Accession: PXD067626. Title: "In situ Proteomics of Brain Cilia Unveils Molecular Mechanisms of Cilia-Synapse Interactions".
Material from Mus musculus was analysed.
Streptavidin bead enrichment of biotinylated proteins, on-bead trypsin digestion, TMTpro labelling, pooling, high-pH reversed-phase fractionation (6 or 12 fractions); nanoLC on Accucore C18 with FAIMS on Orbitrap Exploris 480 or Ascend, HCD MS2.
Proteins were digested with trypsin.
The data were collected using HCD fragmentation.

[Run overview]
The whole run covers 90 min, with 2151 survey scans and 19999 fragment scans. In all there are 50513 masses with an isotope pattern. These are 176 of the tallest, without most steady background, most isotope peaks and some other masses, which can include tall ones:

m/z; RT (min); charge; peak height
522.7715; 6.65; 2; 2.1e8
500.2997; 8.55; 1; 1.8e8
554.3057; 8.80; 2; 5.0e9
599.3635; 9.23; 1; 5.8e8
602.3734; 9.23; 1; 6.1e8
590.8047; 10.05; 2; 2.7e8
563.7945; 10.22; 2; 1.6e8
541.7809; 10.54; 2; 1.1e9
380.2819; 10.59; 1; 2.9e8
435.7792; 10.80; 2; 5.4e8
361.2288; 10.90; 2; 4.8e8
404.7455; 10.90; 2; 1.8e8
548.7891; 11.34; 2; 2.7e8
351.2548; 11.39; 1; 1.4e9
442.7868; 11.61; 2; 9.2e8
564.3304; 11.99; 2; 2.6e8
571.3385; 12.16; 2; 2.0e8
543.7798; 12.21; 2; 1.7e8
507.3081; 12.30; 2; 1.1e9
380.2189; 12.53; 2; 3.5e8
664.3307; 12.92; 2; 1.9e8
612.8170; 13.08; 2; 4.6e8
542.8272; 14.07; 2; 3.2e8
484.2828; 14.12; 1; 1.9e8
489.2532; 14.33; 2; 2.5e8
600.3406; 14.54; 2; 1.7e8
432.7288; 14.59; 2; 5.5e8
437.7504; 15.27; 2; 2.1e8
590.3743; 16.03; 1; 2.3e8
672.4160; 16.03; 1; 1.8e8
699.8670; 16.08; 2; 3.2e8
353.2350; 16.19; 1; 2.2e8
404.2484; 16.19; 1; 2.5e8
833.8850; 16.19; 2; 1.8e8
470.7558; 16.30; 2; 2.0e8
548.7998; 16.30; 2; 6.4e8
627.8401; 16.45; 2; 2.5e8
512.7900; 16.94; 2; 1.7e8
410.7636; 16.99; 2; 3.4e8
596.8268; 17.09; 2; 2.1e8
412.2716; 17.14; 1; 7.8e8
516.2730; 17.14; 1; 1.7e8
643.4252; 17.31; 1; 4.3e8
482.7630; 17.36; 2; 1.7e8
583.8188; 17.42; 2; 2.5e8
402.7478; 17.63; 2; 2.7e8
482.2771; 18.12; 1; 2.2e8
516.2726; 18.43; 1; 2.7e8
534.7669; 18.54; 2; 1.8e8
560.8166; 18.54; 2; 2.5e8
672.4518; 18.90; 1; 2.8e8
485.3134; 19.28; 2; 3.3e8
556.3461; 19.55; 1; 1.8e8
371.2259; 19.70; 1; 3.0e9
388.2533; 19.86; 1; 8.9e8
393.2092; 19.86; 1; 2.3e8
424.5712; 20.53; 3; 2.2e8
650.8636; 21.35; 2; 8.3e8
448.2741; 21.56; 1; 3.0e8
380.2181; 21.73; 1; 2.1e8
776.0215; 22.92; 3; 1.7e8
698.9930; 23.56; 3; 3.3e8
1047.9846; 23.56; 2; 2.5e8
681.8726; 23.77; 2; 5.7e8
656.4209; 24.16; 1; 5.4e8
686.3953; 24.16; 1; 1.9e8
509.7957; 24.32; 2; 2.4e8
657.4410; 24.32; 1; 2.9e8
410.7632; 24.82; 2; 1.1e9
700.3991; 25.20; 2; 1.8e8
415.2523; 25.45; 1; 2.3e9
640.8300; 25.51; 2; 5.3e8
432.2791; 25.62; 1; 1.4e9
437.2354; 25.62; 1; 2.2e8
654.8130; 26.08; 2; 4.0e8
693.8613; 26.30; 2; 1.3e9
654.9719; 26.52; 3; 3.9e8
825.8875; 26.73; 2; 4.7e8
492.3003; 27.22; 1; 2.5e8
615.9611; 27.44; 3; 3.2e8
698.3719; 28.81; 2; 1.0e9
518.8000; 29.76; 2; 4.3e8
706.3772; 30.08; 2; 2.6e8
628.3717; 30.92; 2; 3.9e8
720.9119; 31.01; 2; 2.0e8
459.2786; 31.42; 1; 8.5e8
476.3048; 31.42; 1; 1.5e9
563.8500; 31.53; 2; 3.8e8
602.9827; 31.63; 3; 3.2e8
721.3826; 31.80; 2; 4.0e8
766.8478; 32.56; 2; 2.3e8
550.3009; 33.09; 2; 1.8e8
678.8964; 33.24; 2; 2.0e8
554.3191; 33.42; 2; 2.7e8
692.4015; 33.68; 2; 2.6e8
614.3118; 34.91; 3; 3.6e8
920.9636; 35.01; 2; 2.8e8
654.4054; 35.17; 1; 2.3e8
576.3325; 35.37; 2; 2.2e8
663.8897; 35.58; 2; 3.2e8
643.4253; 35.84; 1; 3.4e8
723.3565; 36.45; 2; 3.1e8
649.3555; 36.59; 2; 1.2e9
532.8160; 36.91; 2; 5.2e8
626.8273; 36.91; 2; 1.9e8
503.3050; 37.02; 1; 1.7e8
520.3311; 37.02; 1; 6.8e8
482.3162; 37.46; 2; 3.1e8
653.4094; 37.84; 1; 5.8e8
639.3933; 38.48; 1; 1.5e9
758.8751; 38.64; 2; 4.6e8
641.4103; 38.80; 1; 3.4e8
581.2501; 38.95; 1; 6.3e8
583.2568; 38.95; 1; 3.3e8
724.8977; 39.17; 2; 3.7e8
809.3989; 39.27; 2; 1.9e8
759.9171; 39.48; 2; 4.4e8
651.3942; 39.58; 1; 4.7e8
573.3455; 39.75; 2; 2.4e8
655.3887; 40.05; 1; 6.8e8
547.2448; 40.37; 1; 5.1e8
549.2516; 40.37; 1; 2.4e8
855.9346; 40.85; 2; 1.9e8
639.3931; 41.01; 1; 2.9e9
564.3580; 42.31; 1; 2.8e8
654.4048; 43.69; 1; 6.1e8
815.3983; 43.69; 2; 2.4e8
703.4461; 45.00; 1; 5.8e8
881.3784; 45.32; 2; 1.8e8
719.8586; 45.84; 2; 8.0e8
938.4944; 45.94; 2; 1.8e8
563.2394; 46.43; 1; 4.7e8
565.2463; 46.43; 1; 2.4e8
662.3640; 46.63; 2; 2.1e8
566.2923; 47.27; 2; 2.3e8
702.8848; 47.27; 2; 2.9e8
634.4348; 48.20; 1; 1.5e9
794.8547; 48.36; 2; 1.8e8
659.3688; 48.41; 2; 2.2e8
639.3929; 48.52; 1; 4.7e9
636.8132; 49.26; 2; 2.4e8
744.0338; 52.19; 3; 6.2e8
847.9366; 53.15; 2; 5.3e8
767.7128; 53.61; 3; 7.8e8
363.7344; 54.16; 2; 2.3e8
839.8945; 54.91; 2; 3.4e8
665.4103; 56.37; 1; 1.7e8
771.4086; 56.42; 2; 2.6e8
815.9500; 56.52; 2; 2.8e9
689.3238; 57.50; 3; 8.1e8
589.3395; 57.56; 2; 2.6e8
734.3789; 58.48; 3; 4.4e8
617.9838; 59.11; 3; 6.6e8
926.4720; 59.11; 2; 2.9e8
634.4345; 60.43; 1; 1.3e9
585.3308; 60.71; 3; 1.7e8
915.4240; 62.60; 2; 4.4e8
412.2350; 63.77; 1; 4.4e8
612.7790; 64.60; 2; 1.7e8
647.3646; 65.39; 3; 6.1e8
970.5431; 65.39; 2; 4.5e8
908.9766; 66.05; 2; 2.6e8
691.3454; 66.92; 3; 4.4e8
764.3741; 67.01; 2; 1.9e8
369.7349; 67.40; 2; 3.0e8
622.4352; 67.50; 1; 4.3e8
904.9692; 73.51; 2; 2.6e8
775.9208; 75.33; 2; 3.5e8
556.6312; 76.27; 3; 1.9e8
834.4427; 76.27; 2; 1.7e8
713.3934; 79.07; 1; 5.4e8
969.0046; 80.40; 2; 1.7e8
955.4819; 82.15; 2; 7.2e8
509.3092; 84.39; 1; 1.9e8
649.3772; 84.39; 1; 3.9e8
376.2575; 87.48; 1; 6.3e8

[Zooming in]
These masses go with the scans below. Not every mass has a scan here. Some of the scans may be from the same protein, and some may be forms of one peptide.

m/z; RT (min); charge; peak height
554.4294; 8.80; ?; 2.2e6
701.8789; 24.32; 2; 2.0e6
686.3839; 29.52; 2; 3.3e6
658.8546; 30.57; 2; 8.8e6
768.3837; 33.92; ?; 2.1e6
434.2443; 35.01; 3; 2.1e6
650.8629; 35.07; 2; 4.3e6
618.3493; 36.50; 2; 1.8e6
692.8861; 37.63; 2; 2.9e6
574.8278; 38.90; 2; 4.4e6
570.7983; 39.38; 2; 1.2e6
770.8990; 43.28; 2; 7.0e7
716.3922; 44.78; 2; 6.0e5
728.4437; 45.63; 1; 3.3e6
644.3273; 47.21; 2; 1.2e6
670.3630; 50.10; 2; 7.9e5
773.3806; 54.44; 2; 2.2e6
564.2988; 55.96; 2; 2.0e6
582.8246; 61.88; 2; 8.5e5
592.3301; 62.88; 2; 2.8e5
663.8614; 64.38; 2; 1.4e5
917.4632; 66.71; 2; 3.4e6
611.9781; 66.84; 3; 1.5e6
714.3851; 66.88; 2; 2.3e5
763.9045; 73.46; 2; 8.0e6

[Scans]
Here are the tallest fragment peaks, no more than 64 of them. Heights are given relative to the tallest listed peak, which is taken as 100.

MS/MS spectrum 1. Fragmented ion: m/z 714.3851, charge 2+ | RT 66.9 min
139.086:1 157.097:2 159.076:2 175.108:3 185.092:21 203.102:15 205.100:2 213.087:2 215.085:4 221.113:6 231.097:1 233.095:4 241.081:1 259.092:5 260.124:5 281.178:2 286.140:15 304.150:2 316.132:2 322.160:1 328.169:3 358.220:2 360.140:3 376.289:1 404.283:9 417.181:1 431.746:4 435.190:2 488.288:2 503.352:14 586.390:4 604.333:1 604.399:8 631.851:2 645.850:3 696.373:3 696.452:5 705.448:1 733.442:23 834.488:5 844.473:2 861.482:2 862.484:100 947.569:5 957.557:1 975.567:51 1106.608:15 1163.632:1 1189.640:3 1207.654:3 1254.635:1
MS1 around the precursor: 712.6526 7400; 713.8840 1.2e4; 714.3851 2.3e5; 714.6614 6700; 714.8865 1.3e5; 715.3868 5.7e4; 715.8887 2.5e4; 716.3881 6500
Fragment annotation: 221.113 (y2 +TT), 322.160 (y3 +T), 404.283 (b1 +(tmtpro)-V), 503.352 (b2 +V), 604.399 (b3 +T), 733.442 (b4 +E), 862.484 (b5 +E), 975.567 (b6 +I), 1106.608 (b7 +M), 1207.654 (b8 +T), 203.102 (y2-H2O), 304.150 (y3-H2O), 435.190 (y4-H2O), 586.390 (b3-H2O), 844.473 (b5-H2O), 957.557 (b6-H2O), 1189.640 (b8-H2O), 376.289 (a1), 705.448 (a4), 834.488 (a5), 947.569 (a6), 205.100 (internal-MT-CO), 213.087 (internal-TE-H2O), 215.085 (internal-MT-H2O), 231.097 (internal-TE), 233.095 (internal-MT), 241.081 (internal-EE-H2O), 259.092 (internal-EE), 360.140 (internal-TEE)
Putative peptide: (tmtpro)-VVTEEIMTTT
Est. probability: 99%
From: Ankyrin-3 (Ank3, G5E8K5)

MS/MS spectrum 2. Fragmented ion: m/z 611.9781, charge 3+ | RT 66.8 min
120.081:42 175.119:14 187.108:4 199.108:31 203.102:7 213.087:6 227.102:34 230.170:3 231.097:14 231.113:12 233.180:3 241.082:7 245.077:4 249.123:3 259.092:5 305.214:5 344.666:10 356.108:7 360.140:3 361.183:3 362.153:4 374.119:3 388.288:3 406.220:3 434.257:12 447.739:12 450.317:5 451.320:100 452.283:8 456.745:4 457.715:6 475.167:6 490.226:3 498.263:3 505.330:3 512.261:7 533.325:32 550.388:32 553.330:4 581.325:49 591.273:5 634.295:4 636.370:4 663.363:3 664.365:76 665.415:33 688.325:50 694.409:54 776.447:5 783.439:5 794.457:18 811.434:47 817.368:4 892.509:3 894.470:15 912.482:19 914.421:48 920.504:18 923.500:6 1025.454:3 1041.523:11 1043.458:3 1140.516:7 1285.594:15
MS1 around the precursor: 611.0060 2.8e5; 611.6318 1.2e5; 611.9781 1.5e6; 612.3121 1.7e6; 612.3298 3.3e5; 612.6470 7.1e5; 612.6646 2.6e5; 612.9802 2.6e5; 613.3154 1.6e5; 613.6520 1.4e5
Fragment annotation: 175.119 (y1 +R), 361.183 (y3 +AD), 490.226 (y4 +E), 591.273 (y5 +T), 688.325 (y6 +P), 344.666 (y6^2), 817.368 (y7 +E), 914.421 (y8 +P), 457.715 (y8^2), 1043.458 (y9 +E), 1140.516 (y10 +P), 452.283 (b1 +(tmtpro)-F), 581.325 (b2 +E), 694.409 (b3 +I), 920.504 (b5 +PE), 1025.454 (y9-H2O), 553.330 (a2), 892.509 (a5), 120.081 (imm(F)), 305.214 (cleaved tag)
Putative peptide: (tmtpro)-FEIPEPEPTEADR
Est. probability: 99%
From: Son of sevenless homolog 1 (Sos1, Q62245)

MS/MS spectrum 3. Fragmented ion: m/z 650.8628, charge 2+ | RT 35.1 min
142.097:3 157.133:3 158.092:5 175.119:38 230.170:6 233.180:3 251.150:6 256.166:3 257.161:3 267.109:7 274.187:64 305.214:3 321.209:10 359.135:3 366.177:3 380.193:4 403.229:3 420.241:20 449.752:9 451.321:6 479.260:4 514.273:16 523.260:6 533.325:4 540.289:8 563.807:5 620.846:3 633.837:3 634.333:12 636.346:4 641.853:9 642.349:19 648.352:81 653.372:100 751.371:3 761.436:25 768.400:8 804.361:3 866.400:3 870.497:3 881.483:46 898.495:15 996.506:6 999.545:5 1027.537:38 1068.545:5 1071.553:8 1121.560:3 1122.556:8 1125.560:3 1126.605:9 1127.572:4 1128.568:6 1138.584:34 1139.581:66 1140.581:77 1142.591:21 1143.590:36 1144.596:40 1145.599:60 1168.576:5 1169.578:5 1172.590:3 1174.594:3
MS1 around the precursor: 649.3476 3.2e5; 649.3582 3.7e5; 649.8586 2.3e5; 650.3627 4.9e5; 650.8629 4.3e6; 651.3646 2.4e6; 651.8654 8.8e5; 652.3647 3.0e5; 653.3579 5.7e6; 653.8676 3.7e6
Fragment annotation: 175.119 (y1 +R), 274.187 (y2 +V), 403.229 (y3 +E), 540.289 (y4 +H), 653.372 (y5 +I), 768.400 (y6 +D), 881.483 (y7 +I), 420.241 (b1 +(tmtpro)-D), 533.325 (b2 +I), 648.352 (b3 +D), 761.436 (b4 +I), 898.495 (b5 +H), 449.752 (b5^2), 1027.537 (b6 +E), 514.273 (b6^2), 1126.605 (b7 +V), 563.807 (b7^2), 158.092 (y1-NH3), 257.161 (y2-NH3), 523.260 (y4-NH3), 636.346 (y5-NH3), 751.371 (y6-NH3), 870.497 (a5), 999.545 (a6), 641.853 (precursor-H2O^2), 642.349 (precursor-NH3^2), 251.150 (internal-IH), 267.109 (internal-HE), 366.177 (internal-DIH), 380.193 (internal-IHE), 479.260 (internal-IDIH), 305.214 (cleaved tag)
Putative peptide: (tmtpro)-DIDIHEVR
Est. probability: 99%
From: Heterogeneous nuclear ribonucleoprotein U (Hnrnpu, Q8VEK3)

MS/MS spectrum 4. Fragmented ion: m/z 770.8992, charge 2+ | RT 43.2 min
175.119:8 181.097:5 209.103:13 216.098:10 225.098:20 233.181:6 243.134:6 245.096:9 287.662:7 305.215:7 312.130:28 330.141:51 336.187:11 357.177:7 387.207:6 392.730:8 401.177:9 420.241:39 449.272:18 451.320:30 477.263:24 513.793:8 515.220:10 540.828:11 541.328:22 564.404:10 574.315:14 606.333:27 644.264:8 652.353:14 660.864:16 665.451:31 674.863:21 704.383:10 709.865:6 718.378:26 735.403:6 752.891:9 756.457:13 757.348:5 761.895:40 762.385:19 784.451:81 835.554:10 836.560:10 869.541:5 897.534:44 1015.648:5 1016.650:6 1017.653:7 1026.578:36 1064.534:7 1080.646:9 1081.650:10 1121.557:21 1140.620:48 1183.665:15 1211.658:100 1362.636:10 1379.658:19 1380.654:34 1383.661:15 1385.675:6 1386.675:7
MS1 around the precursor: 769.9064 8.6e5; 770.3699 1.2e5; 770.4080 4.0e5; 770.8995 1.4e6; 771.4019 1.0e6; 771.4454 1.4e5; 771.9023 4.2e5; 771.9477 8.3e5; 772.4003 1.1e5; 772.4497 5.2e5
Fragment annotation: 330.141 (y3 +HSS), 401.177 (y4 +A), 515.220 (y5 +N), 644.264 (y6 +E), 757.348 (y7 +L), 1064.534 (y10 +PPL), 1121.557 (y11 +G), 420.241 (b1 +(tmtpro)-D), 477.263 (b2 +G), 574.315 (b3 +P), 784.451 (b5 +PL), 897.534 (b6 +L), 1026.578 (b7 +E), 1140.620 (b8 +N), 1211.658 (b9 +A), 674.863 (b10^2 +H), 718.378 (b11^2 +S), 312.130 (y3-H2O), 709.865 (b11-NH3^2), 449.272 (a2), 756.457 (a5), 869.541 (a6), 1183.665 (a9), 761.895 (precursor-H2O^2), 762.385 (precursor-NH3^2), 209.103 (internal-AH), 225.098 (internal-HS), 243.134 (internal-LE), 357.177 (internal-LEN), 305.215 (cleaved tag)
Putative peptide: (tmtpro)-DGPPLLENAHSS
Est. probability: 99%
From: Son of sevenless homolog 1 (Sos1, Q62245)

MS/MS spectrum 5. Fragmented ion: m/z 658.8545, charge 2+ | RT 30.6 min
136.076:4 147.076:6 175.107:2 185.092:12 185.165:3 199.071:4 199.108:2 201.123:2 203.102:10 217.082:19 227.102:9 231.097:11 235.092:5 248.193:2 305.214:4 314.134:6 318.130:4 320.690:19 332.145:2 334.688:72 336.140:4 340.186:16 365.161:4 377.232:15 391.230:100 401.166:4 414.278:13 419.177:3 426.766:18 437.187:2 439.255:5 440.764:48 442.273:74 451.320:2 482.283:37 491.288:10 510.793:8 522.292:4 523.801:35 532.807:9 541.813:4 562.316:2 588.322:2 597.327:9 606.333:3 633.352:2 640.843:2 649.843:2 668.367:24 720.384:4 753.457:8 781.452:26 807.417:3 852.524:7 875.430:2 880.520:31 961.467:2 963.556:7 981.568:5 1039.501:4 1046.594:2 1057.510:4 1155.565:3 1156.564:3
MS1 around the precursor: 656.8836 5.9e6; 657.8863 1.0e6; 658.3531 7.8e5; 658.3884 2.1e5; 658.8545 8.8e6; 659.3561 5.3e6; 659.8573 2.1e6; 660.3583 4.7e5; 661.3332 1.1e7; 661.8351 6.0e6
Fragment annotation: 235.092 (y2 +ES), 336.140 (y3 +T), 437.187 (y4 +T), 875.430 (y8), 442.273 (b1 +(tmtpro)-H), 668.367 (b3 +PE), 781.452 (b4 +L), 391.230 (b4^2), 880.520 (b5 +V), 440.764 (b5^2), 981.568 (b6 +T), 491.288 (b6^2), 541.813 (b7^2 +T), 606.333 (b8^2 +E), 217.082 (y2-H2O), 318.130 (y3-H2O), 419.177 (y4-H2O), 963.556 (b6-H2O), 482.283 (b6-H2O^2), 532.807 (b7-H2O^2), 597.327 (b8-H2O^2), 414.278 (a1), 753.457 (a4), 852.524 (a5), 649.843 (precursor-H2O^2), 175.107 (internal-TT-CO), 185.092 (internal-TT-H2O), 199.108 (internal-PE-CO), 201.123 (internal-VT), 203.102 (internal-TT), 227.102 (internal-PE), 231.097 (internal-TE), 314.134 (internal-TTE-H2O), 332.145 (internal-TTE), 340.186 (internal-PEL), 439.255 (internal-PELV), 305.214 (cleaved tag)
Putative peptide: (tmtpro)-HPELVTTES
Est. probability: 99%
From: SEC14 domain and spectrin repeat-containing protein 1 (Sestd1, Q80UK0)

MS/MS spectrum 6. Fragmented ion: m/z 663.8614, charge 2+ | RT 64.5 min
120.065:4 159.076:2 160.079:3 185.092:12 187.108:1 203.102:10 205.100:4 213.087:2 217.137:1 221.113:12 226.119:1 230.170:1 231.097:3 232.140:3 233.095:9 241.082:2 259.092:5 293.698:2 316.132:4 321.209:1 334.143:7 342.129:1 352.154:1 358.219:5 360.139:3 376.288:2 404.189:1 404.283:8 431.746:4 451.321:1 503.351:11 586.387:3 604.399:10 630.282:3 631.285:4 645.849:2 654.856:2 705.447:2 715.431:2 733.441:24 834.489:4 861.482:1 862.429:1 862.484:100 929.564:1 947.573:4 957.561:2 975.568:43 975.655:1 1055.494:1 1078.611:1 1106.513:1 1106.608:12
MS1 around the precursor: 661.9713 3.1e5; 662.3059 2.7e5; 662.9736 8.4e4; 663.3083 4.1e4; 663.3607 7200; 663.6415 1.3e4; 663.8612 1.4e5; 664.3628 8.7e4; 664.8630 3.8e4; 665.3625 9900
Against scan 1, the neutral mass is about 101.05 Da lighter. Shared peaks include scan 1's b1, b2, b3, b4, b5, b6, b7 and y2.
Fragment annotation: 120.065 (y1 +T), 221.113 (y2 +T), 352.154 (y3 +M), 404.283 (b1 +(tmtpro)-V), 503.351 (b2 +V), 604.399 (b3 +T), 733.441 (b4 +E), 862.484 (b5 +E), 975.568 (b6 +I), 1106.608 (b7 +M), 203.102 (y2-H2O), 334.143 (y3-H2O), 586.387 (b3-H2O), 715.431 (b4-H2O), 957.561 (b6-H2O), 376.288 (a1), 705.447 (a4), 834.489 (a5), 947.573 (a6), 1078.611 (a7), 654.856 (precursor-H2O^2), 205.100 (internal-MT-CO), 213.087 (internal-TE-H2O), 231.097 (internal-TE), 233.095 (internal-MT), 241.082 (internal-EE-H2O), 259.092 (internal-EE), 342.129 (internal-TEE-H2O), 360.139 (internal-TEE)
Putative peptide: (tmtpro)-VVTEEIMTT
Est. probability: 99%
From: Ankyrin-3 (Ank3, G5E8K5)

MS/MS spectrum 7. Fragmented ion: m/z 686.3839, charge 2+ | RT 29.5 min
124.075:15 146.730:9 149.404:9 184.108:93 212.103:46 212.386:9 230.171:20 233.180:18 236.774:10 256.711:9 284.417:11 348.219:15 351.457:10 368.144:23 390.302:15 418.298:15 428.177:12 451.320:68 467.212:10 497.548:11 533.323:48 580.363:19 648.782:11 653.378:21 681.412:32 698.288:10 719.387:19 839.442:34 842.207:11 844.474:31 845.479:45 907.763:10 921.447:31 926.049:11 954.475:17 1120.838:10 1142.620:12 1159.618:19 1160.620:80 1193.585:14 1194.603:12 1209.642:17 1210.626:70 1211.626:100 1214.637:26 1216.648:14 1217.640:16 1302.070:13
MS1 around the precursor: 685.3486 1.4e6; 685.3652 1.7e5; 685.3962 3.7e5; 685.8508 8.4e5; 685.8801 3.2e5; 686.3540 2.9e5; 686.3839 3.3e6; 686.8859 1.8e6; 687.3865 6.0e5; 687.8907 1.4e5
Fragment annotation: none
Putative peptide: no reliable match

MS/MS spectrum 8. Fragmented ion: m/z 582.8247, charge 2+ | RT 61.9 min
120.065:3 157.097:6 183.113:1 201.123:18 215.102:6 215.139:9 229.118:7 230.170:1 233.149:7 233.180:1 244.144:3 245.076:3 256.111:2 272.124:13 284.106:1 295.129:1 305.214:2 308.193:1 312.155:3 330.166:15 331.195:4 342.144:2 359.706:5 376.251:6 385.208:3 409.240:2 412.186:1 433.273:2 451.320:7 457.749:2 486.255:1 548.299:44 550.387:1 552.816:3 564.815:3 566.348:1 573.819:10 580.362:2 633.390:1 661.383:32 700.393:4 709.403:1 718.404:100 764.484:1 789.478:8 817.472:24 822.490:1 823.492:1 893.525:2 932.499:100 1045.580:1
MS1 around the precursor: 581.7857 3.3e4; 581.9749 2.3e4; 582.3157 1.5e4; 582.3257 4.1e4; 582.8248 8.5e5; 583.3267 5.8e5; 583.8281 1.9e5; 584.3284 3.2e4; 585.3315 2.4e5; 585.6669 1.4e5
Fragment annotation: 120.065 (y1 +T), 233.149 (y2 +L), 376.251 (b1 +(tmtpro)-A), 433.273 (b2 +G), 548.299 (b3 +D), 661.383 (b4 +L), 718.404 (b5 +G), 817.472 (b6 +V), 932.499 (b7 +D), 1045.580 (b8 +L), 215.139 (y2-H2O), 330.166 (y3-H2O), 486.255 (y5-H2O), 700.393 (b5-H2O), 633.390 (a4), 789.478 (a6), 573.819 (precursor-H2O^2), 157.097 (internal-GV), 201.123 (internal-DL-CO), 215.102 (internal-VD), 229.118 (internal-DL), 272.124 (internal-GVD), 385.208 (internal-DLGV), 305.214 (cleaved tag)
Putative peptide: (tmtpro)-AGDLGVDLT
Est. probability: 99%
From: Electron transfer flavoprotein subunit beta (Etfb, Q9DCW4)

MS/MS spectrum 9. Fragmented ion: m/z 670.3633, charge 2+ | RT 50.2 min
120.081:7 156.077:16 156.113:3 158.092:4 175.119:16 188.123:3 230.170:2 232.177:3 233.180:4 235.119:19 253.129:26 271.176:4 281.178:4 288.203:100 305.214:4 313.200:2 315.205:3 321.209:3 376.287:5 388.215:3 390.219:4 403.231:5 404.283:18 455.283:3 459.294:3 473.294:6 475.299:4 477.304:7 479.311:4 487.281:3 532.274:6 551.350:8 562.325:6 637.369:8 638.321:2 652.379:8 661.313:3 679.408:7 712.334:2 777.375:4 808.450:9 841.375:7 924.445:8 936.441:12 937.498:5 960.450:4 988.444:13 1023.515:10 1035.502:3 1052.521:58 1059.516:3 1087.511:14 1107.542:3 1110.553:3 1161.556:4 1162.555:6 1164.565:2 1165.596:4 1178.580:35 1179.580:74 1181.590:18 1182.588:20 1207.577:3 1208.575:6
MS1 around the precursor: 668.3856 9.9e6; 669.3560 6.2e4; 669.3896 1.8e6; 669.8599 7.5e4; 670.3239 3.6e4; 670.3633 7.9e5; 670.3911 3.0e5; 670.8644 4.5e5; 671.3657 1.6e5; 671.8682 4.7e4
Fragment annotation: 175.119 (y1 +R), 288.203 (y2 +L), 403.231 (y3 +D), 532.274 (y4 +E), 661.313 (y5 +E), 936.441 (y7 +FQ), 404.283 (b1 +(tmtpro)-V), 551.350 (b2 +F), 679.408 (b3 +Q), 808.450 (b4 +E), 937.498 (b5 +E), 1052.521 (b6 +D), 1165.596 (b7 +L), 158.092 (y1-NH3), 271.176 (y2-NH3), 1035.502 (b6-NH3), 376.287 (a1), 120.081 (imm(F)), 305.214 (cleaved tag)
Putative peptide: (tmtpro)-VFQEEDLR
Est. probability: 99%
From: Exportin-4 (Xpo4, Q9ESJ0)

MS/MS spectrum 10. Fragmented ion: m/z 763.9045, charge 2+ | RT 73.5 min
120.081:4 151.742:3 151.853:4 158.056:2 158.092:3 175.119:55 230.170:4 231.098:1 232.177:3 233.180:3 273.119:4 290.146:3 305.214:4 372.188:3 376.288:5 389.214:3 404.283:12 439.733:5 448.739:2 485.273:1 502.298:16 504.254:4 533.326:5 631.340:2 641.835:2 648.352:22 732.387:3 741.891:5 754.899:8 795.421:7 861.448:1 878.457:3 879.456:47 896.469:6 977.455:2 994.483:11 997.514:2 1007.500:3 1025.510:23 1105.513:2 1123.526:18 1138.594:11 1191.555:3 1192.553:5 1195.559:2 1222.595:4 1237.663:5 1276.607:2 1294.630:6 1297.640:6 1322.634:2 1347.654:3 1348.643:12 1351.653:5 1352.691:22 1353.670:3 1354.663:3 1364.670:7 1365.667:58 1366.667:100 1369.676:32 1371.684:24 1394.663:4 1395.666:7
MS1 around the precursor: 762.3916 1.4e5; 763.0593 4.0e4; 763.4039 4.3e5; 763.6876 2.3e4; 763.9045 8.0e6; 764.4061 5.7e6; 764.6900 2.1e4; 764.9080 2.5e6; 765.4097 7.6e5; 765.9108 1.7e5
Fragment annotation: 175.119 (y1 +R), 290.146 (y2 +D), 389.214 (y3 +V), 502.298 (y4 +L), 631.340 (y5 +E), 732.387 (y6 +T), 879.456 (y7 +F), 994.483 (y8 +D), 1123.526 (y9 +E), 404.283 (b1 +(tmtpro)-V), 533.326 (b2 +E), 648.352 (b3 +D), 795.421 (b4 +F), 896.469 (b5 +T), 1025.510 (b6 +E), 1138.594 (b7 +L), 1237.663 (b8 +V), 1352.691 (b9 +D), 158.092 (y1-NH3), 273.119 (y2-NH3), 372.188 (y3-NH3), 485.273 (y4-NH3), 861.448 (y7-H2O), 977.455 (y8-NH3), 1105.513 (y9-H2O), 878.457 (b5-H2O), 1007.500 (b6-H2O), 376.288 (a1), 997.514 (a6), 754.899 (precursor-H2O^2), 231.098 (internal-TE), 120.081 (imm(F)), 305.214 (cleaved tag)
Putative peptide: (tmtpro)-VEDFTELVDR
Est. probability: 99%
From: Glycine dehydrogenase (decarboxylating), mitochondrial (Gldc, Q91W43)

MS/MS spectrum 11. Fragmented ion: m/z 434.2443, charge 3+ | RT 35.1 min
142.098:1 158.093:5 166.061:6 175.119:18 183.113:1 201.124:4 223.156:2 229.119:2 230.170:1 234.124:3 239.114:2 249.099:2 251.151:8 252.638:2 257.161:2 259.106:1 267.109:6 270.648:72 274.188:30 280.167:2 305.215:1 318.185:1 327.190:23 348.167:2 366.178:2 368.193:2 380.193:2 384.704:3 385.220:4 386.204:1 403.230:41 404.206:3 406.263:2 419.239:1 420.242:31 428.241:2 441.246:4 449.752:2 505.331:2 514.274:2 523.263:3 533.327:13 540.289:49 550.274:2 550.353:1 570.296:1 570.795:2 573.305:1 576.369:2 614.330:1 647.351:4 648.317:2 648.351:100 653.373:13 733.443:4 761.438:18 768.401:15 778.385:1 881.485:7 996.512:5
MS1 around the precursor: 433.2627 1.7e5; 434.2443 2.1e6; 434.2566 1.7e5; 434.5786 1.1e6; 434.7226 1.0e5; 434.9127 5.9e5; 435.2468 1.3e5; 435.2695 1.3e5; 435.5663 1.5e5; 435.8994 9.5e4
The same neutral mass as scan 3, at another charge and at about the same time. The peaks in common include scan 3's b6^2, y1, y2, y3, y4, y5, y6 and y7.
Fragment annotation: 175.119 (y1 +R), 274.188 (y2 +V), 403.230 (y3 +E), 540.289 (y4 +H), 270.648 (y4^2), 653.373 (y5 +I), 327.190 (y5^2), 768.401 (y6 +D), 384.704 (y6^2), 881.485 (y7 +I), 441.246 (y7^2), 420.242 (b1 +(tmtpro)-D), 533.327 (b2 +I), 648.351 (b3 +D), 761.438 (b4 +I), 449.752 (b5^2 +H), 514.274 (b6^2 +E), 158.093 (y1-NH3), 257.161 (y2-NH3), 385.220 (y3-H2O), 386.204 (y3-NH3), 523.263 (y4-NH3), 318.185 (y5-H2O^2), 505.331 (a2), 733.443 (a4), 428.241 (precursor-H2O^3), 201.124 (internal-ID-CO), 223.156 (internal-IH-CO), 229.119 (internal-ID), 239.114 (internal-HE-CO), 249.099 (internal-HE-H2O), 251.151 (internal-IH), 267.109 (internal-HE), 366.178 (internal-DIH), 380.193 (internal-IHE), 305.215 (cleaved tag)
Putative peptide: (tmtpro)-DIDIHEVR
Est. probability: 99%
From: Heterogeneous nuclear ribonucleoprotein U (Hnrnpu, Q8VEK3)

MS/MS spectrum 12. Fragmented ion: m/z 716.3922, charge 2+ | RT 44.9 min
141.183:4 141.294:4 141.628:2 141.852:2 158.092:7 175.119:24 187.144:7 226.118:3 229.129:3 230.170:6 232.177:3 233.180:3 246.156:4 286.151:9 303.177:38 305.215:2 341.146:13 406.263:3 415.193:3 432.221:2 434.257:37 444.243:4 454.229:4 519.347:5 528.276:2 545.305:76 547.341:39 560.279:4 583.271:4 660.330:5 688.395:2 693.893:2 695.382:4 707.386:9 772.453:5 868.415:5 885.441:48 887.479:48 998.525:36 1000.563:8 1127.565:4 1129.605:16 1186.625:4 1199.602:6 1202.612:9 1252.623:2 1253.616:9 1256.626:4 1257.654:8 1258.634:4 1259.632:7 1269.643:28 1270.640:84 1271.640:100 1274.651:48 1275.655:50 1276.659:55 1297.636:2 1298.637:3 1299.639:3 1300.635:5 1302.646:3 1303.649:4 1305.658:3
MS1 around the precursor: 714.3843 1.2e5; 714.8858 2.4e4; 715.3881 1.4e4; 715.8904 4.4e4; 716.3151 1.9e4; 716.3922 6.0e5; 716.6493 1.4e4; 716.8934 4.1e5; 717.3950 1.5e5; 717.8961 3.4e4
Fragment annotation: 175.119 (y1 +R), 246.156 (y2 +A), 303.177 (y3 +G), 432.221 (y4 +E), 545.305 (y5 +L), 660.330 (y6 +D), 885.441 (y8 +PQ), 998.525 (y9 +L), 434.257 (b1 +(tmtpro)-E), 547.341 (b2 +L), 772.453 (b4 +PQ), 887.479 (b5 +D), 1000.563 (b6 +L), 1129.605 (b7 +E), 1186.625 (b8 +G), 1257.654 (b9 +A), 158.092 (y1-NH3), 229.129 (y2-NH3), 286.151 (y3-NH3), 415.193 (y4-NH3), 528.276 (y5-NH3), 868.415 (y8-NH3), 406.263 (a1), 519.347 (a2), 707.386 (precursor-H2O^2), 226.118 (internal-PQ), 341.146 (internal-PQD), 454.229 (internal-LPQD), 583.271 (internal-PQDLE), 305.215 (cleaved tag)
Putative peptide: (tmtpro)-ELPQDLEGAR
Est. probability: 99%
From: Triple functional domain protein (Trio, Q0KL02)

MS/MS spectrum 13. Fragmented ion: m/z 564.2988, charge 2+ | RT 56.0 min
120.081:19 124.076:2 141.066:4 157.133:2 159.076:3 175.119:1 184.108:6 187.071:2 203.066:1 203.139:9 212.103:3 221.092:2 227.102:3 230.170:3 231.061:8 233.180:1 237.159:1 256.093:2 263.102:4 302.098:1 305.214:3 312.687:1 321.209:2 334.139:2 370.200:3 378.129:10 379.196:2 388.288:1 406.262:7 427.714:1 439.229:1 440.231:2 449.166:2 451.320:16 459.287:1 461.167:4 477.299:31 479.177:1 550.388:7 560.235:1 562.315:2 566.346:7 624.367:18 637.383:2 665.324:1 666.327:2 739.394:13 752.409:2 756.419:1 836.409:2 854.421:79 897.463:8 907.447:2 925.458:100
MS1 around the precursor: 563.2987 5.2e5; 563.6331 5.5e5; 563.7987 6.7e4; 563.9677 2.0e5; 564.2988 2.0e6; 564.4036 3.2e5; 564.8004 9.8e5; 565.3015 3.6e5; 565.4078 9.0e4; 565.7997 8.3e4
Fragment annotation: 203.139 (y2 +IA), 406.262 (b1 +(tmtpro)-T), 477.299 (b2 +A), 624.367 (b3 +F), 739.394 (b4 +D), 854.421 (b5 +D), 925.458 (b6 +A), 459.287 (b2-H2O), 836.409 (b5-H2O), 907.447 (b6-H2O), 897.463 (a6), 159.076 (internal-DA-CO), 187.071 (internal-DA), 203.066 (internal-DD-CO), 231.061 (internal-DD), 263.102 (internal-FD), 302.098 (internal-DDA), 334.139 (internal-AFD), 378.129 (internal-FDD), 449.166 (internal-AFDD), 120.081 (imm(F)), 305.214 (cleaved tag)
Putative peptide: (tmtpro)-TAFDDAIA
Est. probability: 99%
From: 14-3-3 protein gamma (Ywhag, P61982)

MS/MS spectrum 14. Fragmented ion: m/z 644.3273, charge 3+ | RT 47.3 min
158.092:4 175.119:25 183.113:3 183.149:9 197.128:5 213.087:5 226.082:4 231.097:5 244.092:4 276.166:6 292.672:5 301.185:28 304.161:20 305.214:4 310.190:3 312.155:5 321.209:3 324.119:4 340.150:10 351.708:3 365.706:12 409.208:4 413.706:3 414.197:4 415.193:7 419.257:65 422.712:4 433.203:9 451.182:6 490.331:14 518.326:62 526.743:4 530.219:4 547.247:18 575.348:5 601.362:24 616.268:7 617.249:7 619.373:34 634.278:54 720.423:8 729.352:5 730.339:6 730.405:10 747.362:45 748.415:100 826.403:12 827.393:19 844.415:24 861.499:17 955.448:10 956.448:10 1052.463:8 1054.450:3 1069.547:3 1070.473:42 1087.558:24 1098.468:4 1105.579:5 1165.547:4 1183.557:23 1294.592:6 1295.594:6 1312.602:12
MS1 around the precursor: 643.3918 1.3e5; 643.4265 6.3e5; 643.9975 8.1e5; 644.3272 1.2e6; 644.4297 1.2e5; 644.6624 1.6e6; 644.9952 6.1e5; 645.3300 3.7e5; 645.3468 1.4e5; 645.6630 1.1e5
Fragment annotation: none
Putative peptide: no peptide assigned

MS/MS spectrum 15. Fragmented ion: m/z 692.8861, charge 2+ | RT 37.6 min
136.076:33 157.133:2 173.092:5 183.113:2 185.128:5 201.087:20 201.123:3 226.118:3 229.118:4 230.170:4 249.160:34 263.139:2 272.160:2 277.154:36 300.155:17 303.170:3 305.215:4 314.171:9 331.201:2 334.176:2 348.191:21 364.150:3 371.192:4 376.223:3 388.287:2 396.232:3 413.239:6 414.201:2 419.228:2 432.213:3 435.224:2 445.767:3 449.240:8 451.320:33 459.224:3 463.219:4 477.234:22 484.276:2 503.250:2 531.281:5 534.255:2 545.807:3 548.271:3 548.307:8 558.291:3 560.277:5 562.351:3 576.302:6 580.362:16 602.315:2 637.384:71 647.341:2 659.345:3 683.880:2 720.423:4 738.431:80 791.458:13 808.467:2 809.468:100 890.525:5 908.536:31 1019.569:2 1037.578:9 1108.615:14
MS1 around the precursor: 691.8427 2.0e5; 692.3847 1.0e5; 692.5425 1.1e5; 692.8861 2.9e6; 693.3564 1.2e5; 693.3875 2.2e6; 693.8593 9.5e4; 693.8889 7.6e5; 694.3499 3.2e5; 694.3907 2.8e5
Fragment annotation: 451.320 (y1 +K(tmtpro)), 580.362 (y2 +E), 637.384 (y3 +G), 738.431 (y4 +T), 809.468 (y5 +A), 908.536 (y6 +V), 1037.578 (y7 +E), 1108.615 (y8 +A), 277.154 (b2 +YL), 348.191 (b3 +A), 477.234 (b4 +E), 576.302 (b5 +V), 647.341 (b6 +A), 562.351 (y2-H2O), 720.423 (y4-H2O), 791.458 (y5-H2O), 396.232 (y5-H2O^2), 890.525 (y6-H2O), 445.767 (y6-H2O^2), 1019.569 (y7-H2O), 545.807 (y8-H2O^2), 459.224 (b4-H2O), 558.291 (b5-H2O), 249.160 (a2), 449.240 (a4), 548.307 (a5), 683.880 (precursor-H2O^2), 157.133 (internal-LA-CO), 173.092 (internal-AT), 185.128 (internal-LA), 201.087 (internal-AE), 201.123 (internal-EV-CO), 229.118 (internal-EV), 272.160 (internal-VAT), 300.155 (internal-AEV), 314.171 (internal-LAE), 371.192 (internal-AEVA), 413.239 (internal-LAEV), 136.076 (imm(Y)), 305.215 (cleaved tag)
Putative peptide: YLAEVATGEK(tmtpro)
Est. probability: 99%
From: 14-3-3 protein gamma (Ywhag, P61982)

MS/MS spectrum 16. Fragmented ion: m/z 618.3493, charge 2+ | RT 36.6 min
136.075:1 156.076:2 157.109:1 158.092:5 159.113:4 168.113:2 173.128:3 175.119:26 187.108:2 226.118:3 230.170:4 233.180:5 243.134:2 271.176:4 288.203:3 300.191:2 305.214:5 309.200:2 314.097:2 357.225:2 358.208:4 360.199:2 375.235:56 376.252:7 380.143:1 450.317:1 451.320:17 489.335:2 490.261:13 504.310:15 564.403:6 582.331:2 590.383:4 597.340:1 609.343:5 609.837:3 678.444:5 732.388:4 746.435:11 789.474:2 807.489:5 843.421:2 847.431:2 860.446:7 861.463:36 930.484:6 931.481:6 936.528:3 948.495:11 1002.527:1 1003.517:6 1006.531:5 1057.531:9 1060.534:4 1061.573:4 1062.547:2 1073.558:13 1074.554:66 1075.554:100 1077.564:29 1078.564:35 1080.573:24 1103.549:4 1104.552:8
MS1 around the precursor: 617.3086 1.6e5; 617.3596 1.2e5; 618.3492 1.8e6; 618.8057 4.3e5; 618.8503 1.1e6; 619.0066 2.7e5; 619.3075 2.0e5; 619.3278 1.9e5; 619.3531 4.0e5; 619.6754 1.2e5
Fragment annotation: 175.119 (y1 +R), 288.203 (y2 +L), 375.235 (y3 +S), 490.261 (y4 +D), 732.388 (y6 +IE), 860.446 (y7 +Q), 376.252 (b1 +(tmtpro)-A), 504.310 (b2 +Q), 746.435 (b4 +IE), 861.463 (b5 +D), 948.495 (b6 +S), 1061.573 (b7 +L), 157.109 (y1-H2O), 158.092 (y1-NH3), 271.176 (y2-NH3), 357.225 (y3-H2O), 358.208 (y3-NH3), 843.421 (y7-NH3), 930.484 (b6-H2O), 609.343 (precursor-H2O^2), 609.837 (precursor-NH3^2), 305.214 (cleaved tag), 931.481 (b6-H2O isotope)
Putative peptide: (tmtpro)-AQIEDSLR
Est. probability: 99%
From: Coiled-coil domain-containing protein 124 (Ccdc124, Q9D8X2)

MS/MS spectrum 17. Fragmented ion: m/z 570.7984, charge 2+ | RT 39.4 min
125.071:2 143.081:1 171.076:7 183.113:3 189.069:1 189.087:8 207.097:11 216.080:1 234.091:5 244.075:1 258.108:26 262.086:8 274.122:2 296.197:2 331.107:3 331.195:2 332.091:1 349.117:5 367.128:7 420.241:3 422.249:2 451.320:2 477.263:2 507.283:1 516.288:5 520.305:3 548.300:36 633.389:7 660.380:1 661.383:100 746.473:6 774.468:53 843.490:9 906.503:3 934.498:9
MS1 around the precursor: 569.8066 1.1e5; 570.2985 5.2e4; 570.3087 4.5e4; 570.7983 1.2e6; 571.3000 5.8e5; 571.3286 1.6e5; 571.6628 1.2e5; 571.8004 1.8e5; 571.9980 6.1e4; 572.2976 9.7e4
Fragment annotation: 207.097 (y2 +TS), 367.128 (y3 +C(cam)), 420.241 (b1 +(tmtpro)-D), 477.263 (b2 +G), 548.300 (b3 +A), 661.383 (b4 +L), 774.468 (b5 +I), 934.498 (b6 +C(cam)), 189.087 (y2-H2O), 349.117 (y3-H2O), 520.305 (a3), 633.389 (a4), 746.473 (a5), 906.503 (a6), 234.091 (internal-C(cam)T-CO), 244.075 (internal-C(cam)T-H2O), 262.086 (internal-C(cam)T), 274.122 (internal-IC(cam))
Putative peptide: (tmtpro)-DGALIC(cam)TS
Est. probability: 99%
From: Coronin-1A (Coro1a, O89053)

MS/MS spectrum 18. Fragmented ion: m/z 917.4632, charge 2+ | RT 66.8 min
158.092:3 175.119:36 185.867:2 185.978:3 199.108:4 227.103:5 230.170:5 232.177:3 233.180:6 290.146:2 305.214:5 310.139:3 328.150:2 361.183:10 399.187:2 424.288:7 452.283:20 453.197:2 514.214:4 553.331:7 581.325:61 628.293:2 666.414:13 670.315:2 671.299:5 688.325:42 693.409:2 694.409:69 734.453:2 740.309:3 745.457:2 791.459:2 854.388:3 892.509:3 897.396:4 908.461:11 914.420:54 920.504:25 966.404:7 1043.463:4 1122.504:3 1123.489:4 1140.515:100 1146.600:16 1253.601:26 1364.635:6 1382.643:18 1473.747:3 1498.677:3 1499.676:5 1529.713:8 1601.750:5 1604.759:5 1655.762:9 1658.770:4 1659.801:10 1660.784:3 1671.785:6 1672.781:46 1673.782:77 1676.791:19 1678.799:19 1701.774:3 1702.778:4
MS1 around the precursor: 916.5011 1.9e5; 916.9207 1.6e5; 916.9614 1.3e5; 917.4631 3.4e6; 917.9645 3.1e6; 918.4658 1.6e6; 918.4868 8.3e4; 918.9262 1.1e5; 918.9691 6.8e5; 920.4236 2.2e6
The same neutral mass as scan 2, at another charge and at about the same time. Recurring here: scan 2's b3, b5, y1, y3, y6, y8, y9 and y10.
Fragment annotation: 175.119 (y1 +R), 290.146 (y2 +D), 361.183 (y3 +A), 688.325 (y6 +PTE), 914.420 (y8 +PE), 1043.463 (y9 +E), 1140.515 (y10 +P), 1253.601 (y11 +I), 1382.643 (y12 +E), 452.283 (b1 +(tmtpro)-F), 581.325 (b2 +E), 694.409 (b3 +I), 791.459 (b4 +P), 920.504 (b5 +E), 1146.600 (b7 +PE), 1473.747 (b10 +PTE), 1659.801 (b12 +AD), 158.092 (y1-NH3), 670.315 (y6-H2O), 671.299 (y6-NH3), 897.396 (y8-NH3), 1122.504 (y10-H2O), 1123.489 (y10-NH3), 1364.635 (y12-H2O), 424.288 (a1), 553.331 (a2), 666.414 (a3), 892.509 (a5), 908.461 (precursor-H2O^2), 199.108 (internal-PT), 227.103 (internal-PE), 310.139 (internal-EPT-H2O), 328.150 (internal-EPT), 399.187 (internal-PTEA), 453.197 (internal-PEPE), 514.214 (internal-PTEAD), 305.214 (cleaved tag)
Putative peptide: (tmtpro)-FEIPEPEPTEADR
Est. probability: 99%
From: Son of sevenless homolog 1 (Sos1, Q62245)

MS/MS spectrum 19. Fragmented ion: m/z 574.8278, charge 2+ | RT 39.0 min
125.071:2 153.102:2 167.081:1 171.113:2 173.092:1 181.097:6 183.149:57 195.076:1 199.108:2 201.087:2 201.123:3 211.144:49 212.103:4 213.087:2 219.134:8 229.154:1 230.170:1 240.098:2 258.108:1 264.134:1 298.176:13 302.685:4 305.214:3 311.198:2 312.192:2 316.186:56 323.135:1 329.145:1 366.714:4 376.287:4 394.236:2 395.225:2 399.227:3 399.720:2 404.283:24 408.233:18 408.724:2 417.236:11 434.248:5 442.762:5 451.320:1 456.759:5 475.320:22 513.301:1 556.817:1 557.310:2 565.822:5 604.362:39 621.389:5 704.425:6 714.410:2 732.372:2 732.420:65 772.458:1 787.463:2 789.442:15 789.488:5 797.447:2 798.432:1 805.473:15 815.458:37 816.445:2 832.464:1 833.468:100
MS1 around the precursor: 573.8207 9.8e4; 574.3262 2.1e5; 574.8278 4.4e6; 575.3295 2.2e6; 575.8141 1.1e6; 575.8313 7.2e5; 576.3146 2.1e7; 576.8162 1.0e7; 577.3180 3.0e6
Fragment annotation: 219.134 (y2 +LS), 316.186 (y3 +P), 417.236 (y4 +T), 404.283 (b1 +(tmtpro)-V), 475.320 (b2 +A), 604.362 (b3 +E), 732.420 (b4 +Q), 833.468 (b5 +T), 201.123 (y2-H2O), 298.176 (y3-H2O), 399.227 (y4-H2O), 714.410 (b4-H2O), 815.458 (b5-H2O), 816.445 (b5-NH3), 376.287 (a1), 704.425 (a4), 805.473 (a5), 565.822 (precursor-H2O^2), 171.113 (internal-TP-CO), 173.092 (internal-AE-CO), 181.097 (internal-TP-H2O), 183.149 (internal-PL-CO), 199.108 (internal-TP), 201.087 (internal-AE), 211.144 (internal-PL), 240.098 (internal-EQ-H2O), 258.108 (internal-EQ), 312.192 (internal-TPL), 329.145 (internal-AEQ), 305.214 (cleaved tag)
Putative peptide: (tmtpro)-VAEQTPLS
Est. probability: 99%
From: Aldehyde dehydrogenase X, mitochondrial (Aldh1b1, Q9CZS1)

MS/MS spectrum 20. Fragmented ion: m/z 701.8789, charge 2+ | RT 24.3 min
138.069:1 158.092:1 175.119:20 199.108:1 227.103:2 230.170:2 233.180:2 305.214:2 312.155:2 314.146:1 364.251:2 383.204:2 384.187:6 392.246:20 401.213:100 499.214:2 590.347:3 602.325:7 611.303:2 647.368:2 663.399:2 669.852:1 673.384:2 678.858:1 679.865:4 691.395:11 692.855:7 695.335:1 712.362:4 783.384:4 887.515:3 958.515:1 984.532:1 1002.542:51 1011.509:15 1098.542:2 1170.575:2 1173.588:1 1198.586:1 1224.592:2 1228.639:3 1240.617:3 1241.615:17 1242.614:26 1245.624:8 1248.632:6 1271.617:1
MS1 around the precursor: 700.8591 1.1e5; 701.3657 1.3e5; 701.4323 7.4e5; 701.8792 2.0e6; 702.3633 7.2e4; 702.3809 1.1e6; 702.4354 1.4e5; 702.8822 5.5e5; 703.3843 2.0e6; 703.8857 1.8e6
Fragment annotation: 175.119 (y1 +R), 401.213 (y3 +PE), 712.362 (y6 +PVD), 1011.509 (y9 +PTT), 392.246 (b1 +(tmtpro)-S), 590.347 (b3 +PT), 691.395 (b4 +T), 887.515 (b6 +PV), 1002.542 (b7 +D), 1228.639 (b9 +PE), 158.092 (y1-NH3), 383.204 (y3-H2O), 384.187 (y3-NH3), 499.214 (y4-NH3), 695.335 (y6-NH3), 673.384 (b4-H2O), 984.532 (b7-H2O), 364.251 (a1), 663.399 (a4), 199.108 (internal-PT), 227.103 (internal-PE), 312.155 (internal-PVD), 611.303 (internal-PTTPVD), 305.214 (cleaved tag)
Putative peptide: (tmtpro)-SPTTPVDPER
Est. probability: 99%
From: Calmodulin-regulated spectrin-associated protein 2 (Camsap2, Q8C1B1)

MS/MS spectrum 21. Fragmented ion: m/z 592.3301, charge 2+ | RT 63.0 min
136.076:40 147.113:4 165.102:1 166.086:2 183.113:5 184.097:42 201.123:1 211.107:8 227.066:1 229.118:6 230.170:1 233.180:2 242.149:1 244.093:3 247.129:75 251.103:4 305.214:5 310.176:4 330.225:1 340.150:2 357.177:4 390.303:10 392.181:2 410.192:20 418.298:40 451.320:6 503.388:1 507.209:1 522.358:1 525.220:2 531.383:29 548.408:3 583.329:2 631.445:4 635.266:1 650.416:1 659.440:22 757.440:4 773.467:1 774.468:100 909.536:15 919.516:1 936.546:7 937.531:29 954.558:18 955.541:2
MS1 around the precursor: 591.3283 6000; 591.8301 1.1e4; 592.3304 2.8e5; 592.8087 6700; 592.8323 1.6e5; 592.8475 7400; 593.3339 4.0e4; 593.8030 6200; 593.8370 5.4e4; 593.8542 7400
Fragment annotation: 247.129 (y2 +DL), 410.192 (y3 +Y), 525.220 (y4 +D), 418.298 (b1 +(tmtpro)-L), 531.383 (b2 +L), 659.440 (b3 +Q), 774.468 (b4 +D), 937.531 (b5 +Y), 229.118 (y2-H2O), 392.181 (y3-H2O), 507.209 (y4-H2O), 635.266 (y5-H2O), 757.440 (b4-NH3), 919.516 (b5-H2O), 390.303 (a1), 503.388 (a2), 631.445 (a3), 909.536 (a5), 583.329 (precursor-H2O^2), 242.149 (internal-LQ), 244.093 (internal-QD), 357.177 (internal-LQD), 136.076 (imm(Y)), 305.214 (cleaved tag)
Putative peptide: (tmtpro)-LLQDYDL
Est. probability: 98%
From: Calmodulin-regulated spectrin-associated protein 2 (Camsap2, Q8C1B1)

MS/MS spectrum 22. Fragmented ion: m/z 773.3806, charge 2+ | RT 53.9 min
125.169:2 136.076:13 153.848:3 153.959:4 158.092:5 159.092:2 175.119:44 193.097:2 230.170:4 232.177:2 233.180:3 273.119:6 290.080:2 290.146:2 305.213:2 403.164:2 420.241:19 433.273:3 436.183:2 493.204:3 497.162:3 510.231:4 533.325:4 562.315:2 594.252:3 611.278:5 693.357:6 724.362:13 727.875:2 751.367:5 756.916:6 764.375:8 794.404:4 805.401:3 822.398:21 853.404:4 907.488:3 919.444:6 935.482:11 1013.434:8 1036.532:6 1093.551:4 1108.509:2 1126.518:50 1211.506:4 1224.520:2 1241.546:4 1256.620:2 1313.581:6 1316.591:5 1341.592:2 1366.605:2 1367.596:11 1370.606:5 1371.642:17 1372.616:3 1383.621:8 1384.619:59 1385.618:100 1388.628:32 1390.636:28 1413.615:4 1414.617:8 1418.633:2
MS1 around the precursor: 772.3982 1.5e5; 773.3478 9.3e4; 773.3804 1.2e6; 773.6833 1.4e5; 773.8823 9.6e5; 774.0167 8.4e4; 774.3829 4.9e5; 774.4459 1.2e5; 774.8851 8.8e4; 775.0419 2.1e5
Fragment annotation: 175.119 (y1 +R), 290.146 (y2 +D), 510.231 (y4 +GY), 611.278 (y5 +T), 724.362 (y6 +I), 853.404 (y7 +E), 1013.434 (y8 +C(cam)), 1126.518 (y9 +L), 420.241 (b1 +(tmtpro)-D), 533.325 (b2 +L), 693.357 (b3 +C(cam)), 822.398 (b4 +E), 935.482 (b5 +I), 1036.532 (b6 +T), 1093.551 (b7 +G), 1256.620 (b8 +Y), 1371.642 (b9 +D), 158.092 (y1-NH3), 273.119 (y2-NH3), 436.183 (y3-NH3), 493.204 (y4-NH3), 594.252 (y5-NH3), 1108.509 (y9-H2O), 794.404 (a4), 907.488 (a5), 764.375 (precursor-H2O^2), 290.080 (internal-C(cam)E), 403.164 (internal-LC(cam)E), 136.076 (imm(Y)), 305.213 (cleaved tag)
Putative peptide: (tmtpro)-DLC(cam)EITGYDR
Est. probability: 99%
From: Glycine dehydrogenase (decarboxylating), mitochondrial (Gldc, Q91W43)

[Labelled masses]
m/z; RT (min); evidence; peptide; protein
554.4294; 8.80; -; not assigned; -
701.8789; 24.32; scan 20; (tmtpro)-SPTTPVDPER; Camsap2
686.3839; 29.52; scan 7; not assigned; -
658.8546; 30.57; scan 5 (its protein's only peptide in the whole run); (tmtpro)-HPELVTTES; Sestd1 (rests on one peptide)
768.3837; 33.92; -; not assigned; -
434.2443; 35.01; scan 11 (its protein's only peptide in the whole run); (tmtpro)-DIDIHEVR; Hnrnpu (rests on one peptide)
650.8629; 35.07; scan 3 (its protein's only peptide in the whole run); (tmtpro)-DIDIHEVR; Hnrnpu (rests on one peptide)
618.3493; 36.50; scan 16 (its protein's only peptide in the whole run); (tmtpro)-AQIEDSLR; Ccdc124 (rests on one peptide)
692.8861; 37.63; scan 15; YLAEVATGEK(tmtpro); Ywhag
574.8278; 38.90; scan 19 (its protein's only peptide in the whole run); (tmtpro)-VAEQTPLS; Aldh1b1 (rests on one peptide)
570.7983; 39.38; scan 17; (tmtpro)-DGALIC(cam)TS; Coro1a
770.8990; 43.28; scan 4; (tmtpro)-DGPPLLENAHSS; Sos1
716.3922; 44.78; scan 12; (tmtpro)-ELPQDLEGAR; Trio
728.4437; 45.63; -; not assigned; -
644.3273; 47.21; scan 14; not assigned; -
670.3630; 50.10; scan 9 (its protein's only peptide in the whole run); (tmtpro)-VFQEEDLR; Xpo4 (rests on one peptide)
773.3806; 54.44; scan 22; (tmtpro)-DLC(cam)EITGYDR; Gldc
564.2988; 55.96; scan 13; (tmtpro)-TAFDDAIA; Ywhag
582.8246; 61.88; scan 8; (tmtpro)-AGDLGVDLT; Etfb
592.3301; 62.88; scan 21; (tmtpro)-LLQDYDL; Camsap2
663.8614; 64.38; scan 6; (tmtpro)-VVTEEIMTT; Ank3
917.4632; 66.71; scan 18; (tmtpro)-FEIPEPEPTEADR; Sos1
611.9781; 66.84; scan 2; (tmtpro)-FEIPEPEPTEADR; Sos1
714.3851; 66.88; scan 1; (tmtpro)-VVTEEIMTTT; Ank3
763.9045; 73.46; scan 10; (tmtpro)-VEDFTELVDR; Gldc

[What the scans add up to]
- Scans 1 and 6: 2 peptides of Ankyrin-3 (Ank3, G5E8K5). These scans cover residues 800-809 of its 1961 residues.
- Scans 2, 4 and 18: 2 peptides of Son of sevenless homolog 1 (Sos1, Q62245). These scans cover residues 648-660 and 1308-1319 of its 1319 residues.
- Scans 10 and 22: 2 peptides of Glycine dehydrogenase (decarboxylating), mitochondrial (Gldc, Q91W43). These scans cover residues 278-287 and 606-615 of its 1025 residues.
- Scans 13 and 15: 2 peptides of 14-3-3 protein gamma (Ywhag, P61982). These scans cover residues 133-142 and 199-206 of its 247 residues.
- Scans 20 and 21: 2 peptides of Calmodulin-regulated spectrin-associated protein 2 (Camsap2, Q8C1B1). These scans cover residues 631-637 and 836-845 of its 1461 residues.